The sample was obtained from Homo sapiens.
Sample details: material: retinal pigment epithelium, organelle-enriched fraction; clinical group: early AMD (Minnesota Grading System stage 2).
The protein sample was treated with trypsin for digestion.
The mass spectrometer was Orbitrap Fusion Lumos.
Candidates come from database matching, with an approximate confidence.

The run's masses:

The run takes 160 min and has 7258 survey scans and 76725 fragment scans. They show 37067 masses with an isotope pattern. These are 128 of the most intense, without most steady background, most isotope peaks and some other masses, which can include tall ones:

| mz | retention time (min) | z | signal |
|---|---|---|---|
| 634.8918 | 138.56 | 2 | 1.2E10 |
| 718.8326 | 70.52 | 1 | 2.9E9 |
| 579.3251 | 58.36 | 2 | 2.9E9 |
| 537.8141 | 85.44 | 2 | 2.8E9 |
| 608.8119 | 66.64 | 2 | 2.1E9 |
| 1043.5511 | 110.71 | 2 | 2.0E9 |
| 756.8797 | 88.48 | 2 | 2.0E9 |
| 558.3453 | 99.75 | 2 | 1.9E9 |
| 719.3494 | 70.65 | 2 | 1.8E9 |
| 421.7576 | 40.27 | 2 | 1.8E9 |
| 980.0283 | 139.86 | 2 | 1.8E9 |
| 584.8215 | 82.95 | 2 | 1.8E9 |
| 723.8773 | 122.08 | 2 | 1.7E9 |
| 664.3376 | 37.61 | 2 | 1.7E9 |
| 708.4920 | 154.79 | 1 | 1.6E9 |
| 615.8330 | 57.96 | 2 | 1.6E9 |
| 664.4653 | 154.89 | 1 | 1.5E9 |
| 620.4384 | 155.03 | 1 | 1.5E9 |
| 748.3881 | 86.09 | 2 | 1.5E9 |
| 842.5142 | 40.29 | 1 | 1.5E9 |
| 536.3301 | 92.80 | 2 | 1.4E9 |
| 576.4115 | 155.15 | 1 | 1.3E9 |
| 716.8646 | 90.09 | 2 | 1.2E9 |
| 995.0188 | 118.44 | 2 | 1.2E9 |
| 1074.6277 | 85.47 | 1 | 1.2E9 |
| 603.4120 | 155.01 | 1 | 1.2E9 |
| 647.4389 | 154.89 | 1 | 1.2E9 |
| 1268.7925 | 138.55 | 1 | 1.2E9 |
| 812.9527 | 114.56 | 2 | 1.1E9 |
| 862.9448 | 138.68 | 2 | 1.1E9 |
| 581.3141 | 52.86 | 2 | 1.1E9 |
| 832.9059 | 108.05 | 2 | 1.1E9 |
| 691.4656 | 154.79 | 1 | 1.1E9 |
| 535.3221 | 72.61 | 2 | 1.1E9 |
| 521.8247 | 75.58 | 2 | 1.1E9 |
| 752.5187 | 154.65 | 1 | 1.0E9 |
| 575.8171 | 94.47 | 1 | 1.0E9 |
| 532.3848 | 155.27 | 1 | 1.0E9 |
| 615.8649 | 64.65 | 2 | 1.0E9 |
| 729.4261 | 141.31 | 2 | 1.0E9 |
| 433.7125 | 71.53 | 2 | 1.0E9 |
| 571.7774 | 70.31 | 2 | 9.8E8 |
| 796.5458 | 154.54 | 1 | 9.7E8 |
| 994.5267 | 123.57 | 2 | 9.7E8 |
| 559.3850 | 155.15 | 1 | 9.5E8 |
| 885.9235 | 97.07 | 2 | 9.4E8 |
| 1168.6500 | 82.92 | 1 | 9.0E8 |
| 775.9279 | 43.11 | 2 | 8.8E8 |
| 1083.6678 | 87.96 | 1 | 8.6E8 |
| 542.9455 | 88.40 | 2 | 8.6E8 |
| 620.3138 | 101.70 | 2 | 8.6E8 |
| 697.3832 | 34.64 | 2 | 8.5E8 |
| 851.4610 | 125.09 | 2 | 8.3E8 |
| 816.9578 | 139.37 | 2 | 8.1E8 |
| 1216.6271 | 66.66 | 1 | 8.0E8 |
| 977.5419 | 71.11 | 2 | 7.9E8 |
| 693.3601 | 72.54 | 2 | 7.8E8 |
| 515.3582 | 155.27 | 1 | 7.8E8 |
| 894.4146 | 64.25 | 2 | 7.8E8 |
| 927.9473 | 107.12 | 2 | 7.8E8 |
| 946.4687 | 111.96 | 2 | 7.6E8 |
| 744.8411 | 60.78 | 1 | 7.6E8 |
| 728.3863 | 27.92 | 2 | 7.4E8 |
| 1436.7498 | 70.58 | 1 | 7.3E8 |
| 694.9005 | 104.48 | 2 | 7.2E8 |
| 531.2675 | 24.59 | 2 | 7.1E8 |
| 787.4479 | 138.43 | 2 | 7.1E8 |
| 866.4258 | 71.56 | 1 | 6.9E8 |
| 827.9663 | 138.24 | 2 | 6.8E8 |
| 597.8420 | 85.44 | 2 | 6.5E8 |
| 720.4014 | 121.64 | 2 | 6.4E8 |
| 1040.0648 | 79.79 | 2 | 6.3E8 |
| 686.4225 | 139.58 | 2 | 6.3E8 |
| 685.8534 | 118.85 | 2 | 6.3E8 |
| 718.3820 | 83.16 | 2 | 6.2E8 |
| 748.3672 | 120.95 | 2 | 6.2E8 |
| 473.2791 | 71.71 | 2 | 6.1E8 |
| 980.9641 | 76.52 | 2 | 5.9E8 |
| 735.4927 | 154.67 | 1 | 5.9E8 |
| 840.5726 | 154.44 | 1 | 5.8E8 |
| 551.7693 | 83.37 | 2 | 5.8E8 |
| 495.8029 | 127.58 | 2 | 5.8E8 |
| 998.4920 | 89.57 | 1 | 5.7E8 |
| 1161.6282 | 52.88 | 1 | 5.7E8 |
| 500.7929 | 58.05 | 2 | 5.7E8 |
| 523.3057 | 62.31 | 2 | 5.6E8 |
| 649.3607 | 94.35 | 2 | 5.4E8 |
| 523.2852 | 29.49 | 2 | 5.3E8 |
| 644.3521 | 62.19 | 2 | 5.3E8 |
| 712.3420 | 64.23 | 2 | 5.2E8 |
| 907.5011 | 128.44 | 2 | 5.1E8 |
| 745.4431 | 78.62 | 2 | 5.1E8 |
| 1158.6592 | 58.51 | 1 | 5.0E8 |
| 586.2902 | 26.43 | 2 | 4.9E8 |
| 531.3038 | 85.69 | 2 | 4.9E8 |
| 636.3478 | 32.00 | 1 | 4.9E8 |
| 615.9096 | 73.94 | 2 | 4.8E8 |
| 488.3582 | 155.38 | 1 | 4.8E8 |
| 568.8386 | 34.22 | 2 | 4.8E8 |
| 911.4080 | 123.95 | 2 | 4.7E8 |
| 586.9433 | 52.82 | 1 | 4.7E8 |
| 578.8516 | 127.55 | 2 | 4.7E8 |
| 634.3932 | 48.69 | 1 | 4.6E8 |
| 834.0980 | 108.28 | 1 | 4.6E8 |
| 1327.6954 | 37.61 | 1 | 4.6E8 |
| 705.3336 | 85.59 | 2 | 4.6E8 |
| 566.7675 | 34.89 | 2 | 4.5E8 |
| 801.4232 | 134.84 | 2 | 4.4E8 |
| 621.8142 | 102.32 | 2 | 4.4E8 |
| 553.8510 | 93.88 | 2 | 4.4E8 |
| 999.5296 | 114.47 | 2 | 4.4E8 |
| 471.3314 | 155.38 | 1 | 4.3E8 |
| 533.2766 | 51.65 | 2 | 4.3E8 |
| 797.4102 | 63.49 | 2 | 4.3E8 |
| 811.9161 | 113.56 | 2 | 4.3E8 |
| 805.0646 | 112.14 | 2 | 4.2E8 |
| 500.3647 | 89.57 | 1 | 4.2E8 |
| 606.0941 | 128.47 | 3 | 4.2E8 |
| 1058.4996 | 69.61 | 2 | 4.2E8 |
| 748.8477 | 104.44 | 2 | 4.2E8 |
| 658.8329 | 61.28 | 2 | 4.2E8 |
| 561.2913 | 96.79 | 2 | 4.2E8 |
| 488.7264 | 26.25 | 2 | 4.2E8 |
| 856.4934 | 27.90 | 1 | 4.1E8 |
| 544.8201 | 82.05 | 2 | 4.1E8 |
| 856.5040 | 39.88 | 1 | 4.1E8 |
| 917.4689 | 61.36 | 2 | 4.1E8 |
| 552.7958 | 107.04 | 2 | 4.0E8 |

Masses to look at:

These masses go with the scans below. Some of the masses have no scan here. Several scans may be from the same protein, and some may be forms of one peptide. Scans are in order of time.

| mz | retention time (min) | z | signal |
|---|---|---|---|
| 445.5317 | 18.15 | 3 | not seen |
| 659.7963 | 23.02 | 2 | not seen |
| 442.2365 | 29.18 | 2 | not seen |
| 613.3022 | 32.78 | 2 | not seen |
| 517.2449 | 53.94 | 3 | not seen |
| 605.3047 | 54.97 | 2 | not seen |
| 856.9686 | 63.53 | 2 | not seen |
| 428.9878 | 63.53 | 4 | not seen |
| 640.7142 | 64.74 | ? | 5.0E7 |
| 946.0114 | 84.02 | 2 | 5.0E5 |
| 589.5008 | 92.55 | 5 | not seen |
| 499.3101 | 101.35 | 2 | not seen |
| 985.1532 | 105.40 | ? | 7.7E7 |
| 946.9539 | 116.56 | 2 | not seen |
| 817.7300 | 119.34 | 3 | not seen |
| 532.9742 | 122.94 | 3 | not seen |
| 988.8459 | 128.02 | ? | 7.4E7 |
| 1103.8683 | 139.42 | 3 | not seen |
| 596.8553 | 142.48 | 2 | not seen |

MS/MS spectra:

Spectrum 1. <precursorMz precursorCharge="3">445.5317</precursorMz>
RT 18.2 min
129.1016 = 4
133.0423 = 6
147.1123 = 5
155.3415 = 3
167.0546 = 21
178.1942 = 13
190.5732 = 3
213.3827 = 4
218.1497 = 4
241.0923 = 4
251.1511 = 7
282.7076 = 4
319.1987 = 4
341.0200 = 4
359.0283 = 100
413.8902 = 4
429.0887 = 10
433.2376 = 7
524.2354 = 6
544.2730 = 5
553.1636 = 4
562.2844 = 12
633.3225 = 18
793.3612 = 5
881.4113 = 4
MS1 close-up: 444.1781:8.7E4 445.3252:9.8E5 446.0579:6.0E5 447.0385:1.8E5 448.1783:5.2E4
Assignment: IHM(+15.99)GSC(+57.02)AENTAK (0.99)
Protein: Acetyl-CoA acetyltransferase, mitochondrial (ACAT1, P24752)
Ion assignments: 147.1123 y1, 218.1497 y2, 319.1987 y3, 433.2376 y4, 562.2844 y5, 633.3225 y6, 793.3612 y7, 251.1511 b2, 129.1016 y1-18, 544.2730 y5-18, 524.2354 b5-18, 133.0423 immonium C(cam)

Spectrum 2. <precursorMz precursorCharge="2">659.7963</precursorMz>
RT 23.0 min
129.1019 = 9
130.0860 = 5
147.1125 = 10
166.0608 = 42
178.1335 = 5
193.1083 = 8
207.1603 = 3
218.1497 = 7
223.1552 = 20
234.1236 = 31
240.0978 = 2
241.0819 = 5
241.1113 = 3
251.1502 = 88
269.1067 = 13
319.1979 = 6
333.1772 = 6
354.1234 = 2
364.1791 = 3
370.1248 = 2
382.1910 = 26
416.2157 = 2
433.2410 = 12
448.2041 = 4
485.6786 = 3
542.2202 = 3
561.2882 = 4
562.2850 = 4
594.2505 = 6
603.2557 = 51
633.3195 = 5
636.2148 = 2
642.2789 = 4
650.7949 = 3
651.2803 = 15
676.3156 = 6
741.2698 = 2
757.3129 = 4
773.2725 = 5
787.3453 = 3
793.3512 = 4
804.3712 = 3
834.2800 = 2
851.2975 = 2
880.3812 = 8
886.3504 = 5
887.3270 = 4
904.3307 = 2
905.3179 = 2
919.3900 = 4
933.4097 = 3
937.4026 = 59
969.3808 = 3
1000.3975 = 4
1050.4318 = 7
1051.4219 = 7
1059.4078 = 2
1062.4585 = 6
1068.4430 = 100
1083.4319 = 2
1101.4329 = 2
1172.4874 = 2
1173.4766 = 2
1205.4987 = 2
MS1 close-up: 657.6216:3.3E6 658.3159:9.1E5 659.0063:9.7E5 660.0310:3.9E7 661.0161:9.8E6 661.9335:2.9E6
Against scan 1, the neutral mass is about 16.00 Da lighter. The peaks in common include scan 1's b2, y1, y2, y3, y4, y5, y6 and y7.
Assignment: IHMGSC(+57.02)AENTAK (0.99)
Protein: Acetyl-CoA acetyltransferase, mitochondrial (ACAT1, P24752)
Ion assignments: 147.1125 y1, 218.1497 y2, 319.1979 y3, 433.2410 y4, 562.2850 y5, 633.3195 y6, 793.3512 y7, 880.3812 y8, 937.4026 y9, 1068.4430 y10, 1205.4987 y11, 603.2557 y11^2+, 251.1502 b2, 382.1910 b3, 757.3129 b7, 886.3504 b8, 1000.3975 b9, 1172.4874 b11, 129.1019 y1-18, 130.0860 y1-17, 416.2157 y4-17, 919.3900 y9-18, 1050.4318 y10-18, 1051.4219 y10-17, 594.2505 y11-18^2+, 364.1791 b3-18, 1083.4319 b10-18, 542.2202 b10-18^2+, 223.1552 a2, 650.7949 precursor-18^2+, 651.2803 precursor-17^2+, 241.1113 HM-28 internal, 269.1067 HM internal
Probably co-isolated: QEEEQDLDGEK (2+), giving 333.1772 y3, 448.2041 y4, 561.2882 y5, 676.3156 y6, 804.3712 y7, 933.4097 y8, 1062.4585 y9

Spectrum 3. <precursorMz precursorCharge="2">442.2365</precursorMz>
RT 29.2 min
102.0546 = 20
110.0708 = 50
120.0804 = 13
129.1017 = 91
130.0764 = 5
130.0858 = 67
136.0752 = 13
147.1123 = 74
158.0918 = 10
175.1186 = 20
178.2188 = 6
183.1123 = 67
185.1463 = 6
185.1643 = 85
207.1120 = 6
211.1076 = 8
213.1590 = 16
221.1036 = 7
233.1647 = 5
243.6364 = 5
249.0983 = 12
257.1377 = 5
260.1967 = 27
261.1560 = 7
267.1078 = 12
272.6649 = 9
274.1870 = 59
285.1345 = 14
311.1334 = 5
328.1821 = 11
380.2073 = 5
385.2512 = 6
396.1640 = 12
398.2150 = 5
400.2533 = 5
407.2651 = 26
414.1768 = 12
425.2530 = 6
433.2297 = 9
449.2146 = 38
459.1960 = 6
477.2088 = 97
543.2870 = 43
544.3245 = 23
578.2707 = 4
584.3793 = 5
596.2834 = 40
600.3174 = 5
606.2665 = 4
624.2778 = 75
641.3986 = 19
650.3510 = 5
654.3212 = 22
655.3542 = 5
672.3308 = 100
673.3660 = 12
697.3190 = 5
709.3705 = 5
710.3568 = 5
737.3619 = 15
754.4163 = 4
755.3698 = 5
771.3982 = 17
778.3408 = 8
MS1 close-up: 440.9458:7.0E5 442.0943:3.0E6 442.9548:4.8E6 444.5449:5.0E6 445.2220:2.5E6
Assignment: E(-18.01)VEHFLK (0.65); or EVE(-18.01)HFLK (0.20); or another sequence or form (0.15)
Protein: Monocarboxylate transporter 4 (SLC16A3, O15427) (or a close relative)
Ion assignments (first sequence): 147.1123 y1, 260.1967 y2, 407.2651 y3, 544.3245 y4, 272.6649 y4^2+, 673.3660 y5, 211.1076 b2, 477.2088 b4, 624.2778 b5, 737.3619 b6, 129.1017 y1-18, 130.0858 y1-17, 655.3542 y5-18, 328.1821 y5-18^2+, 459.1960 b4-18, 606.2665 b5-18, 183.1123 a2, 449.2146 a4, 596.2834 a5, 709.3705 a6, 433.2297 precursor-18^2+, 249.0983 EH-18 internal, 257.1377 HF-28 internal, 267.1078 EH internal, 285.1345 HF internal, 396.1640 EHF-18 internal, 414.1768 EHF internal, 102.0546 immonium E, 110.0708 immonium H, 120.0804 immonium F

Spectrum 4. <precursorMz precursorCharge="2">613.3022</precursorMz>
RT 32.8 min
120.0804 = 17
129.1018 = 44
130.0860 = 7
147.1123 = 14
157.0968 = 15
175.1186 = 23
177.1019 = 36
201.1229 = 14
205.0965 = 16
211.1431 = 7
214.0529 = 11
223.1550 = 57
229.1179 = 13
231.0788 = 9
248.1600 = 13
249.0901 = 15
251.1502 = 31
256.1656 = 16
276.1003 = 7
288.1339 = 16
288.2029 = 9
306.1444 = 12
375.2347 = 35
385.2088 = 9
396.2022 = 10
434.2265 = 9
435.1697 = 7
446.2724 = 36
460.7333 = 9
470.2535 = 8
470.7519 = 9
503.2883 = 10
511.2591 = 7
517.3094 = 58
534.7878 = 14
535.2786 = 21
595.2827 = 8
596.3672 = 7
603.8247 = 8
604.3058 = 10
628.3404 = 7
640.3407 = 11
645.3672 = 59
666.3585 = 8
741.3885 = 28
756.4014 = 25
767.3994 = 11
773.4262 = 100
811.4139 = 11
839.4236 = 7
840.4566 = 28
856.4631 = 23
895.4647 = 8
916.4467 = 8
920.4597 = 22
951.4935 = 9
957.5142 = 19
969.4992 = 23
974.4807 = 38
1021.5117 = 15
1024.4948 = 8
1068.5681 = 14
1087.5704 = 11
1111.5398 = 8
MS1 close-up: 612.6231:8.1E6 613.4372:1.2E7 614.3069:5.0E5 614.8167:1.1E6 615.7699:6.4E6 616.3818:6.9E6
Assignment: GFTM(+15.99)QQAASLR (0.99)
Protein: Retinaldehyde-binding protein 1 (RLBP1, P12271)
Ion assignments: 175.1186 y1, 288.2029 y2, 375.2347 y3, 446.2724 y4, 517.3094 y5, 645.3672 y6, 773.4262 y7, 920.4597 y8, 460.7333 y8^2+, 1021.5117 y9, 511.2591 y9^2+, 205.0965 b2, 306.1444 b3, 628.3404 y6-17, 756.4014 y7-17, 856.4631 y8-64, 957.5142 y9-64, 288.1339 b3-18, 435.1697 b4-18, 177.1019 a2, 201.1229 SL internal, 231.0788 TM(+15.99)-18 internal, 249.0901 TM(+15.99) internal, 276.1003 M(+15.99)Q internal, 120.0804 immonium F
Probably co-isolated: GVVEVTHDLQK (2+), giving 147.1123 y1, 157.0968 b2, 256.1656 b3, 385.2088 b4, 640.3407 y5, 741.3885 y6, 840.4566 y7, 969.4992 y8, 1068.5681 y9

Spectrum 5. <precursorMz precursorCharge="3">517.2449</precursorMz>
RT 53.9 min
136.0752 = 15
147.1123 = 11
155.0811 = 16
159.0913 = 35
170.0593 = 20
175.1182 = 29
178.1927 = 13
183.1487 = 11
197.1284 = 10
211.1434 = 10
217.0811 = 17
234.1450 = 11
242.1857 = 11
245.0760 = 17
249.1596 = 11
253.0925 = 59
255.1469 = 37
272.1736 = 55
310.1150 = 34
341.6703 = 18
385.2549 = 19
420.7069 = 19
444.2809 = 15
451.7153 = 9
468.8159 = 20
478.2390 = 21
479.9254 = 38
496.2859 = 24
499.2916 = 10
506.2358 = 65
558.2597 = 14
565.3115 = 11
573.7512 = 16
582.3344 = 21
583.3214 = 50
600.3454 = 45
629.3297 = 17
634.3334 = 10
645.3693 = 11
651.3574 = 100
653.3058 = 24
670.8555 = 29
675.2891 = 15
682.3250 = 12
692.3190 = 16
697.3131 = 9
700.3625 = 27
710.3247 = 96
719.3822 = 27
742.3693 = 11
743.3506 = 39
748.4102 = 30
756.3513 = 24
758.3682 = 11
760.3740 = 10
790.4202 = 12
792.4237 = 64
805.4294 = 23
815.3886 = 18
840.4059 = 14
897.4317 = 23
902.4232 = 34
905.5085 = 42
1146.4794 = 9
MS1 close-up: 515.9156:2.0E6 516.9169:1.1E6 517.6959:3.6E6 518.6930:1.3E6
Assignment: no confident match

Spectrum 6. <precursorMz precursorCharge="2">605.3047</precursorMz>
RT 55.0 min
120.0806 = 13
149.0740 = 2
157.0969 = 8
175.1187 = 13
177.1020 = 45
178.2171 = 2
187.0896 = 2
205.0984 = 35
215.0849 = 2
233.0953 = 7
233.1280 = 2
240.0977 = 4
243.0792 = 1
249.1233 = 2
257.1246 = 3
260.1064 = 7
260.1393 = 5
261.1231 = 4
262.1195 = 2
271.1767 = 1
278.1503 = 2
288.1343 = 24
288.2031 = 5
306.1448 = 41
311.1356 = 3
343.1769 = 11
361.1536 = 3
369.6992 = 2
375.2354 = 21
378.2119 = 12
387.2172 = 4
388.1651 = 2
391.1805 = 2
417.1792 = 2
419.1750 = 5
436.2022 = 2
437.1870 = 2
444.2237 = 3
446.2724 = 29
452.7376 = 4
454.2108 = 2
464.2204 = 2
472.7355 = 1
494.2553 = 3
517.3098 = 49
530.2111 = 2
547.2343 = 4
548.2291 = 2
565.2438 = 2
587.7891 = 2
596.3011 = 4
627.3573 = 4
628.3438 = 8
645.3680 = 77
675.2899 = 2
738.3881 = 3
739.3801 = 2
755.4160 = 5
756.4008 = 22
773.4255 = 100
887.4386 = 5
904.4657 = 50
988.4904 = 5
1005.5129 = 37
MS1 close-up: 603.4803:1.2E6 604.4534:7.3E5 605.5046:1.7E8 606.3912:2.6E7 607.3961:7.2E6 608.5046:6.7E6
Compared with scan 4, the neutral mass is about 15.99 Da lighter. Recurring here: that scan's b3, y1, y2, y3, y4, y5, y6 and y7. Moved by the same mass, divided by the ion's charge: scan 4's y8 to 904.4657, y8^2+ to 452.7376, y9 to 1005.5129.
Assignment: GFTMQQAASLR (0.99)
Protein: Retinaldehyde-binding protein 1 (RLBP1, P12271)
Ion assignments: 175.1187 y1, 288.2031 y2, 375.2354 y3, 446.2724 y4, 517.3098 y5, 645.3680 y6, 773.4255 y7, 387.2172 y7^2+, 904.4657 y8, 452.7376 y8^2+, 1005.5129 y9, 205.0984 b2, 306.1448 b3, 437.1870 b4, 565.2438 b5, 271.1767 y2-17, 627.3573 y6-18, 628.3438 y6-17, 755.4160 y7-18, 756.4008 y7-17, 378.2119 y7-18^2+, 887.4386 y8-17, 444.2237 y8-17^2+, 988.4904 y9-17, 494.2553 y9-18^2+, 187.0896 b2-18, 288.1343 b3-18, 419.1750 b4-18, 547.2343 b5-18, 675.2899 b6-18, 177.1020 a2, 278.1503 a3, 596.3011 precursor-18^2+, 215.0849 TM-18 internal, 233.0953 TM internal, 249.1233 FT internal, 257.1246 QQ internal, 260.1064 MQ internal, 361.1536 TMQ internal, 388.1651 MQQ internal, 120.0806 immonium F

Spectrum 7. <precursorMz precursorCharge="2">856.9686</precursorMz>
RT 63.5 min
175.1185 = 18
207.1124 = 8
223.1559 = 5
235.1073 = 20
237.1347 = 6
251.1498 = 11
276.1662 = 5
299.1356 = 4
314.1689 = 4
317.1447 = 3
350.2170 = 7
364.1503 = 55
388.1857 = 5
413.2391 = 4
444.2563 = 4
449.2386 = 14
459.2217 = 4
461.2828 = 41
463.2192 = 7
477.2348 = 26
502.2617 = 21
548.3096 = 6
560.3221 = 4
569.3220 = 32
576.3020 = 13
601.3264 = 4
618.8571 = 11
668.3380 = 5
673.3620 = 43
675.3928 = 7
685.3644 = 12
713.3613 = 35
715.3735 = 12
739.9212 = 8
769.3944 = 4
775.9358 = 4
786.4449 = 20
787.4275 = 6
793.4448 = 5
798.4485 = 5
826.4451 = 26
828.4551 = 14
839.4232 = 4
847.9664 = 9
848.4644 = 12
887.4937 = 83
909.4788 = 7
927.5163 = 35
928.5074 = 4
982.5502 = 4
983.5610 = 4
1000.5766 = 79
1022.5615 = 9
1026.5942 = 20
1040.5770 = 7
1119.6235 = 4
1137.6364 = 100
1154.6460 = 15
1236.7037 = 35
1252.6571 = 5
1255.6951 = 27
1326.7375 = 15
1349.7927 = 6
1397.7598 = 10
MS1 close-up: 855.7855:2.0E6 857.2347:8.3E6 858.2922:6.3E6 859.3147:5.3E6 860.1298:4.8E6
Assignment: YAEIVHLTLPDGTKR (0.99)
Protein: V-type proton ATPase subunit B, brain isoform (ATP6V1B2, P21281)
Ion assignments: 175.1185 y1, 461.2828 y4, 673.3620 y6, 786.4449 y7, 887.4937 y8, 1000.5766 y9, 1236.7037 y11, 618.8571 y11^2+, 1349.7927 y12, 675.3928 y12^2+, 739.9212 y13^2+, 235.1073 b2, 364.1503 b3, 477.2348 b4, 576.3020 b5, 713.3613 b6, 826.4451 b7, 1040.5770 b9, 1137.6364 b10, 569.3220 b10^2+, 1252.6571 b11, 459.2217 b4-18, 909.4788 b8-18, 1022.5615 b9-18, 1119.6235 b10-18, 207.1124 a2, 449.2386 a4, 548.3096 a5, 685.3644 a6, 798.4485 a7, 847.9664 precursor-18^2+, 848.4644 precursor-17^2+, 223.1559 HL-28 internal, 237.1347 VH internal, 251.1498 HL internal, 314.1689 AEI internal, 350.2170 IVH internal, 413.2391 AEIV internal

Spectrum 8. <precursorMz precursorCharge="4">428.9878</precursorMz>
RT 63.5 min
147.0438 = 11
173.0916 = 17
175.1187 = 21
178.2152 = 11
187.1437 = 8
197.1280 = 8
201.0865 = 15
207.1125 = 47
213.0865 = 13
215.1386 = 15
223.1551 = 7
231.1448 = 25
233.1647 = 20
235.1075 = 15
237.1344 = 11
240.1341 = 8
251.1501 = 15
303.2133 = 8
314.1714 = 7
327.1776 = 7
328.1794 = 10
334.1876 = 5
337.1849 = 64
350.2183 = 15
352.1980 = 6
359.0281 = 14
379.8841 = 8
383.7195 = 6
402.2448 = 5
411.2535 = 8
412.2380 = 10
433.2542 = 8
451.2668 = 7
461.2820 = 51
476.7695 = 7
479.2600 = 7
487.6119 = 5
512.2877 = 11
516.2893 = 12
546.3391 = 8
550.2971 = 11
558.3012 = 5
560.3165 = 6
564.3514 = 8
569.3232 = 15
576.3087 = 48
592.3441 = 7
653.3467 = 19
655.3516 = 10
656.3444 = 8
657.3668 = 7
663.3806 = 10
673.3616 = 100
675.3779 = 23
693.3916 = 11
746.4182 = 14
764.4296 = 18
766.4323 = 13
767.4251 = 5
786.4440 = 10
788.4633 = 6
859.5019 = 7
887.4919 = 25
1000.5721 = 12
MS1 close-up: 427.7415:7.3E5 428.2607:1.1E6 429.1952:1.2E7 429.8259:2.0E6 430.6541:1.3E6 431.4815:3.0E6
The same neutral mass as scan 7, at another charge and at about the same time. The peaks in common include scan 7's b2, b10^2+, y1, y4, y6, y7, y8 and y9.
Assignment: YAEIVHLTLPDGTKR (0.99)
Protein: V-type proton ATPase subunit B, brain isoform (ATP6V1B2, P21281)
Ion assignments: 175.1187 y1, 303.2133 y2, 461.2820 y4, 231.1448 y4^2+, 673.3616 y6, 337.1849 y6^2+, 786.4440 y7, 887.4919 y8, 1000.5721 y9, 379.8841 y10^3+, 235.1075 b2, 569.3232 b10^2+, 328.1794 y6-18^2+, 766.4323 y14-18^2+, 560.3165 b10-18^2+, 207.1125 a2, 173.0916 AE-28 internal, 187.1437 LT-28 internal, 197.1280 LT-18 internal, 201.0865 AE internal, 213.0865 PD internal, 215.1386 LT internal, 223.1551 HL-28 internal, 237.1344 VH internal, 251.1501 HL internal, 314.1714 AEI internal, 334.1876 HLT-18 internal, 350.2183 IVH internal, 352.1980 HLT internal, 451.2668 VHLT internal, 479.2600 EIVH internal

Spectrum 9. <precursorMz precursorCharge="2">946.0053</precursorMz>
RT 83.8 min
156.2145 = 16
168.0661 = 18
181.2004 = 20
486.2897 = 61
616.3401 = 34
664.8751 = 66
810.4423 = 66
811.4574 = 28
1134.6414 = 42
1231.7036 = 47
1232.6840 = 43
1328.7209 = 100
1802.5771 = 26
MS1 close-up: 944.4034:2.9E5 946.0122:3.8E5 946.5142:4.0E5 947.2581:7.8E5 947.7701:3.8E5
Assignment: LFGASSPPPGAVPSGPPLSR (0.60); or another sequence or form (0.40)
Protein: Transmembrane protein 151A (TMEM151A, Q8N4L1), if the peptide is right
Ion assignments: 810.4423 y8, 1134.6414 y12, 1231.7036 y13, 616.3401 y13^2+, 1328.7209 y14, 664.8751 y14^2+

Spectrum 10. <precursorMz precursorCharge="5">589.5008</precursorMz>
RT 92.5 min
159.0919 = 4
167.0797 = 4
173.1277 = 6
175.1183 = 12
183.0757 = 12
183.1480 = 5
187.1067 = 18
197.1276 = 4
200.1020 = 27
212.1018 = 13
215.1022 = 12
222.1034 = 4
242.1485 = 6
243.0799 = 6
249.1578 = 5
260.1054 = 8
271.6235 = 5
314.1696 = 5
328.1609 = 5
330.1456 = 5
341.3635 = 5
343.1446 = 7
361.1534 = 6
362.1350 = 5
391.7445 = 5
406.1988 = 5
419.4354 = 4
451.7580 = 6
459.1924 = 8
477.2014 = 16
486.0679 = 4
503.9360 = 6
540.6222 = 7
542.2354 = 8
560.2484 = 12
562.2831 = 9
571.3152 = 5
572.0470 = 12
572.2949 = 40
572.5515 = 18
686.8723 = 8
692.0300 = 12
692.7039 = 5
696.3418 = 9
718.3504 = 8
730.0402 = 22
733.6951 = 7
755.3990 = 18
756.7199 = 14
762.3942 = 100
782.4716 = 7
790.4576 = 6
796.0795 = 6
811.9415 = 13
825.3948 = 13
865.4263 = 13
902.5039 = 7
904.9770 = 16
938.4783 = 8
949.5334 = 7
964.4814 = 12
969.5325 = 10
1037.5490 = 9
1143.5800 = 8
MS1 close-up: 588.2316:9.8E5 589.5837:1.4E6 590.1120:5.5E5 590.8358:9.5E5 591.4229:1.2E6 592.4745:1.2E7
Assignment: AQMQTVPNAGHWIHADRPQDFIAAIR (0.90)
Protein: sn-1-specific diacylglycerol lipase ABHD11 (ABHD11, Q8NFV4)
Ion assignments: 175.1183 y1, 686.8723 y12^2+, 755.3990 y13^2+, 503.9360 y13^3+, 811.9415 y14^2+, 904.9770 y15^2+, 1037.5490 y18^2+, 692.0300 y18^3+, 730.0402 y19^3+, 762.3942 y20^3+, 200.1020 b2, 560.2484 b5, 183.0757 b2-17, 542.2354 b5-18, 197.1276 VP internal, 212.1018 PN internal, 260.1054 QM internal, 343.1446 MQT-18 internal, 361.1534 MQT internal, 159.0919 immonium W

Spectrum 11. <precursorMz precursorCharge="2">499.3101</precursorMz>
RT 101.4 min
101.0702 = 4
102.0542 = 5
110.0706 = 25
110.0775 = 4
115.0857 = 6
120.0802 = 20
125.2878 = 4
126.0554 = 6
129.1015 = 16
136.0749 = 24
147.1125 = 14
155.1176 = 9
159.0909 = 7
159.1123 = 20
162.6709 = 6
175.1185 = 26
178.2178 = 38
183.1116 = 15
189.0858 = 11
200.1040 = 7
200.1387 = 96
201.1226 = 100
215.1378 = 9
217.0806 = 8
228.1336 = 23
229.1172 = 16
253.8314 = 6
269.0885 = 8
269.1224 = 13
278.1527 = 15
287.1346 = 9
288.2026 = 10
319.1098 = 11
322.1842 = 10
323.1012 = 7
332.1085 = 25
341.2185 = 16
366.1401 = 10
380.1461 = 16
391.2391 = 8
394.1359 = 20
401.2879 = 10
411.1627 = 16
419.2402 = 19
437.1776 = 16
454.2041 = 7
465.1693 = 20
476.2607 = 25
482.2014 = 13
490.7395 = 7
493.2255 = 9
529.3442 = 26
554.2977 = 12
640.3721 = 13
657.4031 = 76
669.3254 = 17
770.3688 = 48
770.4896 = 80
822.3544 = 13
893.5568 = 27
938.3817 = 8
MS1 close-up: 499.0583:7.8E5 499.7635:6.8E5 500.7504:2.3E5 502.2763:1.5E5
Assignment: NLLQQLIR (0.99)
Protein: Sorting nexin-13 (SNX13, Q9Y5W8)
Ion assignments: 175.1185 y1, 288.2026 y2, 401.2879 y3, 529.3442 y4, 657.4031 y5, 770.4896 y6, 228.1336 b2, 341.2185 b3, 640.3721 y5-17, 200.1387 a2, 101.0702 immonium Q

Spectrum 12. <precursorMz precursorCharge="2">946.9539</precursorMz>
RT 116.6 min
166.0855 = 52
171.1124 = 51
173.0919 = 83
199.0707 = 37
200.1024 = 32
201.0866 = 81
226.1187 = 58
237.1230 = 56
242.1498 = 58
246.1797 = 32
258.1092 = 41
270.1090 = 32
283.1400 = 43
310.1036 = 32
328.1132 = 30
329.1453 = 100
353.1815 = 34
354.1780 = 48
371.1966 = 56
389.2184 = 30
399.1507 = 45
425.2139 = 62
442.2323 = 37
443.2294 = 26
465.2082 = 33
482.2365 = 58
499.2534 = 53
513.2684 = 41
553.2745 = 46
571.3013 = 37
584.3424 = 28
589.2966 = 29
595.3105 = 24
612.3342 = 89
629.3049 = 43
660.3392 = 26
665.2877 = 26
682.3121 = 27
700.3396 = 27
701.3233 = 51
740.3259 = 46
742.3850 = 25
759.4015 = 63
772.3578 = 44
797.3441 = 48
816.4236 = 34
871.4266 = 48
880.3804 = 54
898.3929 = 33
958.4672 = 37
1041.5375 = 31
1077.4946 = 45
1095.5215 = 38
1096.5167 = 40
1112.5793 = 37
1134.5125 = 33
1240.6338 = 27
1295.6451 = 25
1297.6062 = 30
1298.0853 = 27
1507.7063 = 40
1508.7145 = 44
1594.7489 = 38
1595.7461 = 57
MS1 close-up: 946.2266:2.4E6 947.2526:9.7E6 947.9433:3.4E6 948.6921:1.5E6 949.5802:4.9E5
Assignment: AVAEQLFGPQAQAEN(+0.98)TAF (0.95)
Protein: Retinaldehyde-binding protein 1 (RLBP1, P12271)
Ion assignments: 166.0855 y1, 237.1230 y2, 1077.4946 y10, 1134.5125 y11, 171.1124 b2, 242.1498 b3, 371.1966 b4, 499.2534 b5, 612.3342 b6, 759.4015 b7, 816.4236 b8, 1041.5375 b10, 1112.5793 b11, 1240.6338 b12, 353.1815 b4-18, 595.3105 b6-17, 742.3850 b7-17, 584.3424 a6, 283.1400 GPQ internal, 329.1453 AEQ internal, 354.1780 GPQA internal, 389.2184 QLF internal, 425.2139 PQAQ internal, 442.2323 AEQL internal

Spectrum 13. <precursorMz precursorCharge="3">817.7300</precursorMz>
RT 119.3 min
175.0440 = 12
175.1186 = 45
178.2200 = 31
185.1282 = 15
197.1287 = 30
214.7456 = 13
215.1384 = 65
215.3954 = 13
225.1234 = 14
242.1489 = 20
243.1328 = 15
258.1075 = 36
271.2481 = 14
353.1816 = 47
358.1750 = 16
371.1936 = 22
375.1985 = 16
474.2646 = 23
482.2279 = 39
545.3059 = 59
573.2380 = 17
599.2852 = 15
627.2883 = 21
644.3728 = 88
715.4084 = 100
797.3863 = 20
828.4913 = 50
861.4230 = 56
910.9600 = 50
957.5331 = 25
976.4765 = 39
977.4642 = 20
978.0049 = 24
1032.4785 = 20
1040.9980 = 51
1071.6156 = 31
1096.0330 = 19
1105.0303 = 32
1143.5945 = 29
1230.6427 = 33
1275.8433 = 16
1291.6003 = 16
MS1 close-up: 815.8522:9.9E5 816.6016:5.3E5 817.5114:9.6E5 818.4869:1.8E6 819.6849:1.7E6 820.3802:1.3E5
Assignment: no reliable match

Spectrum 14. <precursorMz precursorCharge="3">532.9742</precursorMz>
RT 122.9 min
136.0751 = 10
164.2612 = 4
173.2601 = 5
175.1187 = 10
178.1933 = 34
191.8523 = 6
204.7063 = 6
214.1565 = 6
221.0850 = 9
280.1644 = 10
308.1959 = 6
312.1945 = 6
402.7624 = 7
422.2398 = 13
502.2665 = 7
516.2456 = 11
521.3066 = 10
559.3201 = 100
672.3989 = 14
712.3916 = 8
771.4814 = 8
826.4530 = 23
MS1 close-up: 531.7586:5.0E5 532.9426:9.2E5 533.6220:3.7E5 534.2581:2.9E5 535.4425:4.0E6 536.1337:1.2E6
Assignment: QIYPPINVLPSLSR (0.90)
Protein: V-type proton ATPase subunit B, brain isoform (ATP6V1B2, P21281) (or a close relative)
Ion assignments: 175.1187 y1, 559.3201 y5, 280.1644 y5^2+, 672.3989 y6, 771.4814 y7, 502.2665 b4, 712.3916 b6, 826.4530 b7, 214.1565 a2, 308.1959 PPI internal, 422.2398 PPIN internal, 521.3066 PPINV internal, 136.0751 immonium Y

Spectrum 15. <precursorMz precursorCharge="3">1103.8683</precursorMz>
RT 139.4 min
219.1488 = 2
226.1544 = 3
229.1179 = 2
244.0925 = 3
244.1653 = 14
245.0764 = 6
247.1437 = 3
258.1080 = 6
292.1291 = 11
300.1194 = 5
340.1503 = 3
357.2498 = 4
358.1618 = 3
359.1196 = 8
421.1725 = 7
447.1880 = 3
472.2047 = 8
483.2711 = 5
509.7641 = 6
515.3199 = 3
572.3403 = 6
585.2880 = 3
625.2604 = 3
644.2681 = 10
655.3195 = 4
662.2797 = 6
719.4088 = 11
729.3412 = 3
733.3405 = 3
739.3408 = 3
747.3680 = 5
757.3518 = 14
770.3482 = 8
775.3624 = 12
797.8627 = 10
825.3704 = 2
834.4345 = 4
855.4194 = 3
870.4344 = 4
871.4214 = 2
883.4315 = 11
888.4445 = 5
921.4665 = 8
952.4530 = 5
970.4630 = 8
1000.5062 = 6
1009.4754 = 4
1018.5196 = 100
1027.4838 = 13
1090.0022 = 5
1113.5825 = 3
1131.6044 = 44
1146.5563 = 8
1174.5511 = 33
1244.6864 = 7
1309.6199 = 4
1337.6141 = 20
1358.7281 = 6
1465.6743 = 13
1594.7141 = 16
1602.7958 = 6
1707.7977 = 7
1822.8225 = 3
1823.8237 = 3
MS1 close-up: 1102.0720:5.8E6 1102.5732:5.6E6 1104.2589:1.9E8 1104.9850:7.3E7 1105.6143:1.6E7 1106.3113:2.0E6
Assignment: VFVHGDDLSGFYQEIDENILPSDFGGTLPK (0.99)
Protein: Retinaldehyde-binding protein 1 (RLBP1, P12271)
Ion assignments: 244.1653 y2, 357.2498 y3, 515.3199 y5, 572.3403 y6, 719.4088 y7, 834.4345 y8, 921.4665 y9, 1018.5196 y10, 509.7641 y10^2+, 1131.6044 y11, 1244.6864 y12, 1358.7281 y13, 1602.7958 y15, 247.1437 b2, 483.2711 b4, 655.3195 b6, 770.3482 b7, 883.4315 b8, 970.4630 b9, 1027.4838 b10, 1174.5511 b11, 1337.6141 b12, 1465.6743 b13, 733.3405 b13^2+, 1594.7141 b14, 797.8627 b14^2+, 1707.7977 b15, 1822.8225 b16, 1090.0022 b19^2+, 226.1544 y2-18, 1000.5062 y10-18, 952.4530 b9-18, 1009.4754 b10-18, 219.1488 a2, 1146.5563 a11, 1309.6199 a12, 229.1179 DL internal, 244.0925 EN internal, 245.0764 DE internal, 258.1080 QE internal, 292.1291 YQ internal, 300.1194 PSD internal, 340.1503 EID-18 internal, 358.1618 EID internal, 359.1196 DEN internal, 421.1725 YQE internal, 447.1880 PSDF internal, 472.2047 IDEN internal, 1823.8237 b16 iso1

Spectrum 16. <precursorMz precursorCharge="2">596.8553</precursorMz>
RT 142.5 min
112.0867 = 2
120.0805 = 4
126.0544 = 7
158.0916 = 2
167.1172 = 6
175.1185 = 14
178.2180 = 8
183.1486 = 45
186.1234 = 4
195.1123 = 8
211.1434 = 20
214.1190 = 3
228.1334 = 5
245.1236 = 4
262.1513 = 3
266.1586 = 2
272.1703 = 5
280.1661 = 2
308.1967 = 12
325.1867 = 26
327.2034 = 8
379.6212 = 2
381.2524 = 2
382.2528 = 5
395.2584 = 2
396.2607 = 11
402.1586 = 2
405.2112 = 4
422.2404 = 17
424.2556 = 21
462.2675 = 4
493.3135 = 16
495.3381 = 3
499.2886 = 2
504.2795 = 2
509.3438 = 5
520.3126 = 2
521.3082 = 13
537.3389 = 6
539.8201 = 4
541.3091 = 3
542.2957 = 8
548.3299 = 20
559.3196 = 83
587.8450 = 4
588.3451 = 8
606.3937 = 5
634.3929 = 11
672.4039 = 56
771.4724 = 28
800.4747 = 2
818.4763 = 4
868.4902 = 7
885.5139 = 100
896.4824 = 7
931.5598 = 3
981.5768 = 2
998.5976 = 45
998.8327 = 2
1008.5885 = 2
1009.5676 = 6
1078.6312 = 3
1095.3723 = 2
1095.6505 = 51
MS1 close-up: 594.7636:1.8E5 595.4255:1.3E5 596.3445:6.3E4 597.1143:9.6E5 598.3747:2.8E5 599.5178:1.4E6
Against scan 14, the neutral mass is about 404.20 Da lighter. The peaks in common include that scan's y1, y5, y5^2+, y6 and y7. Shifted by that mass: scan 14's b7 to 422.2404 (b4 here).
Assignment: PPINVLPSLSR (0.99)
Protein: V-type proton ATPase subunit B, brain isoform (ATP6V1B2, P21281) (or a close relative)
Ion assignments: 175.1185 y1, 262.1513 y2, 462.2675 y4, 559.3196 y5, 280.1661 y5^2+, 672.4039 y6, 771.4724 y7, 885.5139 y8, 998.5976 y9, 1095.6505 y10, 548.3299 y10^2+, 195.1123 b2, 308.1967 b3, 422.2404 b4, 521.3082 b5, 634.3929 b6, 818.4763 b8, 931.5598 b9, 158.0916 y1-17, 245.1236 y2-17, 541.3091 y5-18, 542.2957 y5-17, 868.4902 y8-17, 981.5768 y9-17, 1078.6312 y10-17, 539.8201 y10-17^2+, 405.2112 b4-17, 504.2795 b5-17, 167.1172 a2, 493.3135 a5, 606.3937 a6, 587.8450 precursor-18^2+, 588.3451 precursor-17^2+, 183.1486 PI-28 internal, 186.1234 NV-28 internal, 211.1434 PI internal, 214.1190 NV internal, 228.1334 IN internal, 325.1867 PIN internal, 327.2034 INV internal, 424.2556 PINV internal, 537.3389 PINVL internal, 112.0867 immonium R-17

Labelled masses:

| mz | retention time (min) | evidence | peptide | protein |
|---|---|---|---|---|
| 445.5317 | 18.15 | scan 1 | IHM(+15.99)GSC(+57.02)AENTAK | ACAT1 |
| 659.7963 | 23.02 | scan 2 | IHMGSC(+57.02)AENTAK | ACAT1 |
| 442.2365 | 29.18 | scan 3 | E(-18.01)VEHFLK (site uncertain) | SLC16A3 (or a close relative) |
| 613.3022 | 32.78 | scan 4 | GFTM(+15.99)QQAASLR | RLBP1 |
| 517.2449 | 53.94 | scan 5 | unassigned | - |
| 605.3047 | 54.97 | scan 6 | GFTMQQAASLR | RLBP1 |
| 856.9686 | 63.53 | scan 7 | YAEIVHLTLPDGTKR | ATP6V1B2 |
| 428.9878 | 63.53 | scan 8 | YAEIVHLTLPDGTKR | ATP6V1B2 |
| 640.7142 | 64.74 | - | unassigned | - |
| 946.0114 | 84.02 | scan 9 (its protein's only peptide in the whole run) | LFGASSPPPGAVPSGPPLSR (uncertain) | TMEM151A, if the peptide is right (rests on one peptide) |
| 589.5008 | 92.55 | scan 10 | AQMQTVPNAGHWIHADRPQDFIAAIR | ABHD11 |
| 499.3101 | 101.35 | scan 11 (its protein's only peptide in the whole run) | NLLQQLIR | SNX13 (rests on one peptide) |
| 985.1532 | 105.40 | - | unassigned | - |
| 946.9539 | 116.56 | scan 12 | AVAEQLFGPQAQAEN(+0.98)TAF | RLBP1 |
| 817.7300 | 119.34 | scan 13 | unassigned | - |
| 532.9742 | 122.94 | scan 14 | QIYPPINVLPSLSR | ATP6V1B2 (or a close relative) |
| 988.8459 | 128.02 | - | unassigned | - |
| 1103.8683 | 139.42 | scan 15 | VFVHGDDLSGFYQEIDENILPSDFGGTLPK | RLBP1 |
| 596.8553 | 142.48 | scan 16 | PPINVLPSLSR | ATP6V1B2 (or a close relative) |

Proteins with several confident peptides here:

- Scans 4, 6, 12 and 15: 3 peptides of Retinaldehyde-binding protein 1 (RLBP1, P12271). These scans cover residues 206-216, 266-295 and 300-317 of its 317 residues.
- Scans 7, 8, 14 and 16: 3 peptides of V-type proton ATPase subunit B, brain isoform (ATP6V1B2, P21281). These scans cover residues 68-82 and 387-400 of its 511 residues. 2 of the peptides could also come from a close relative.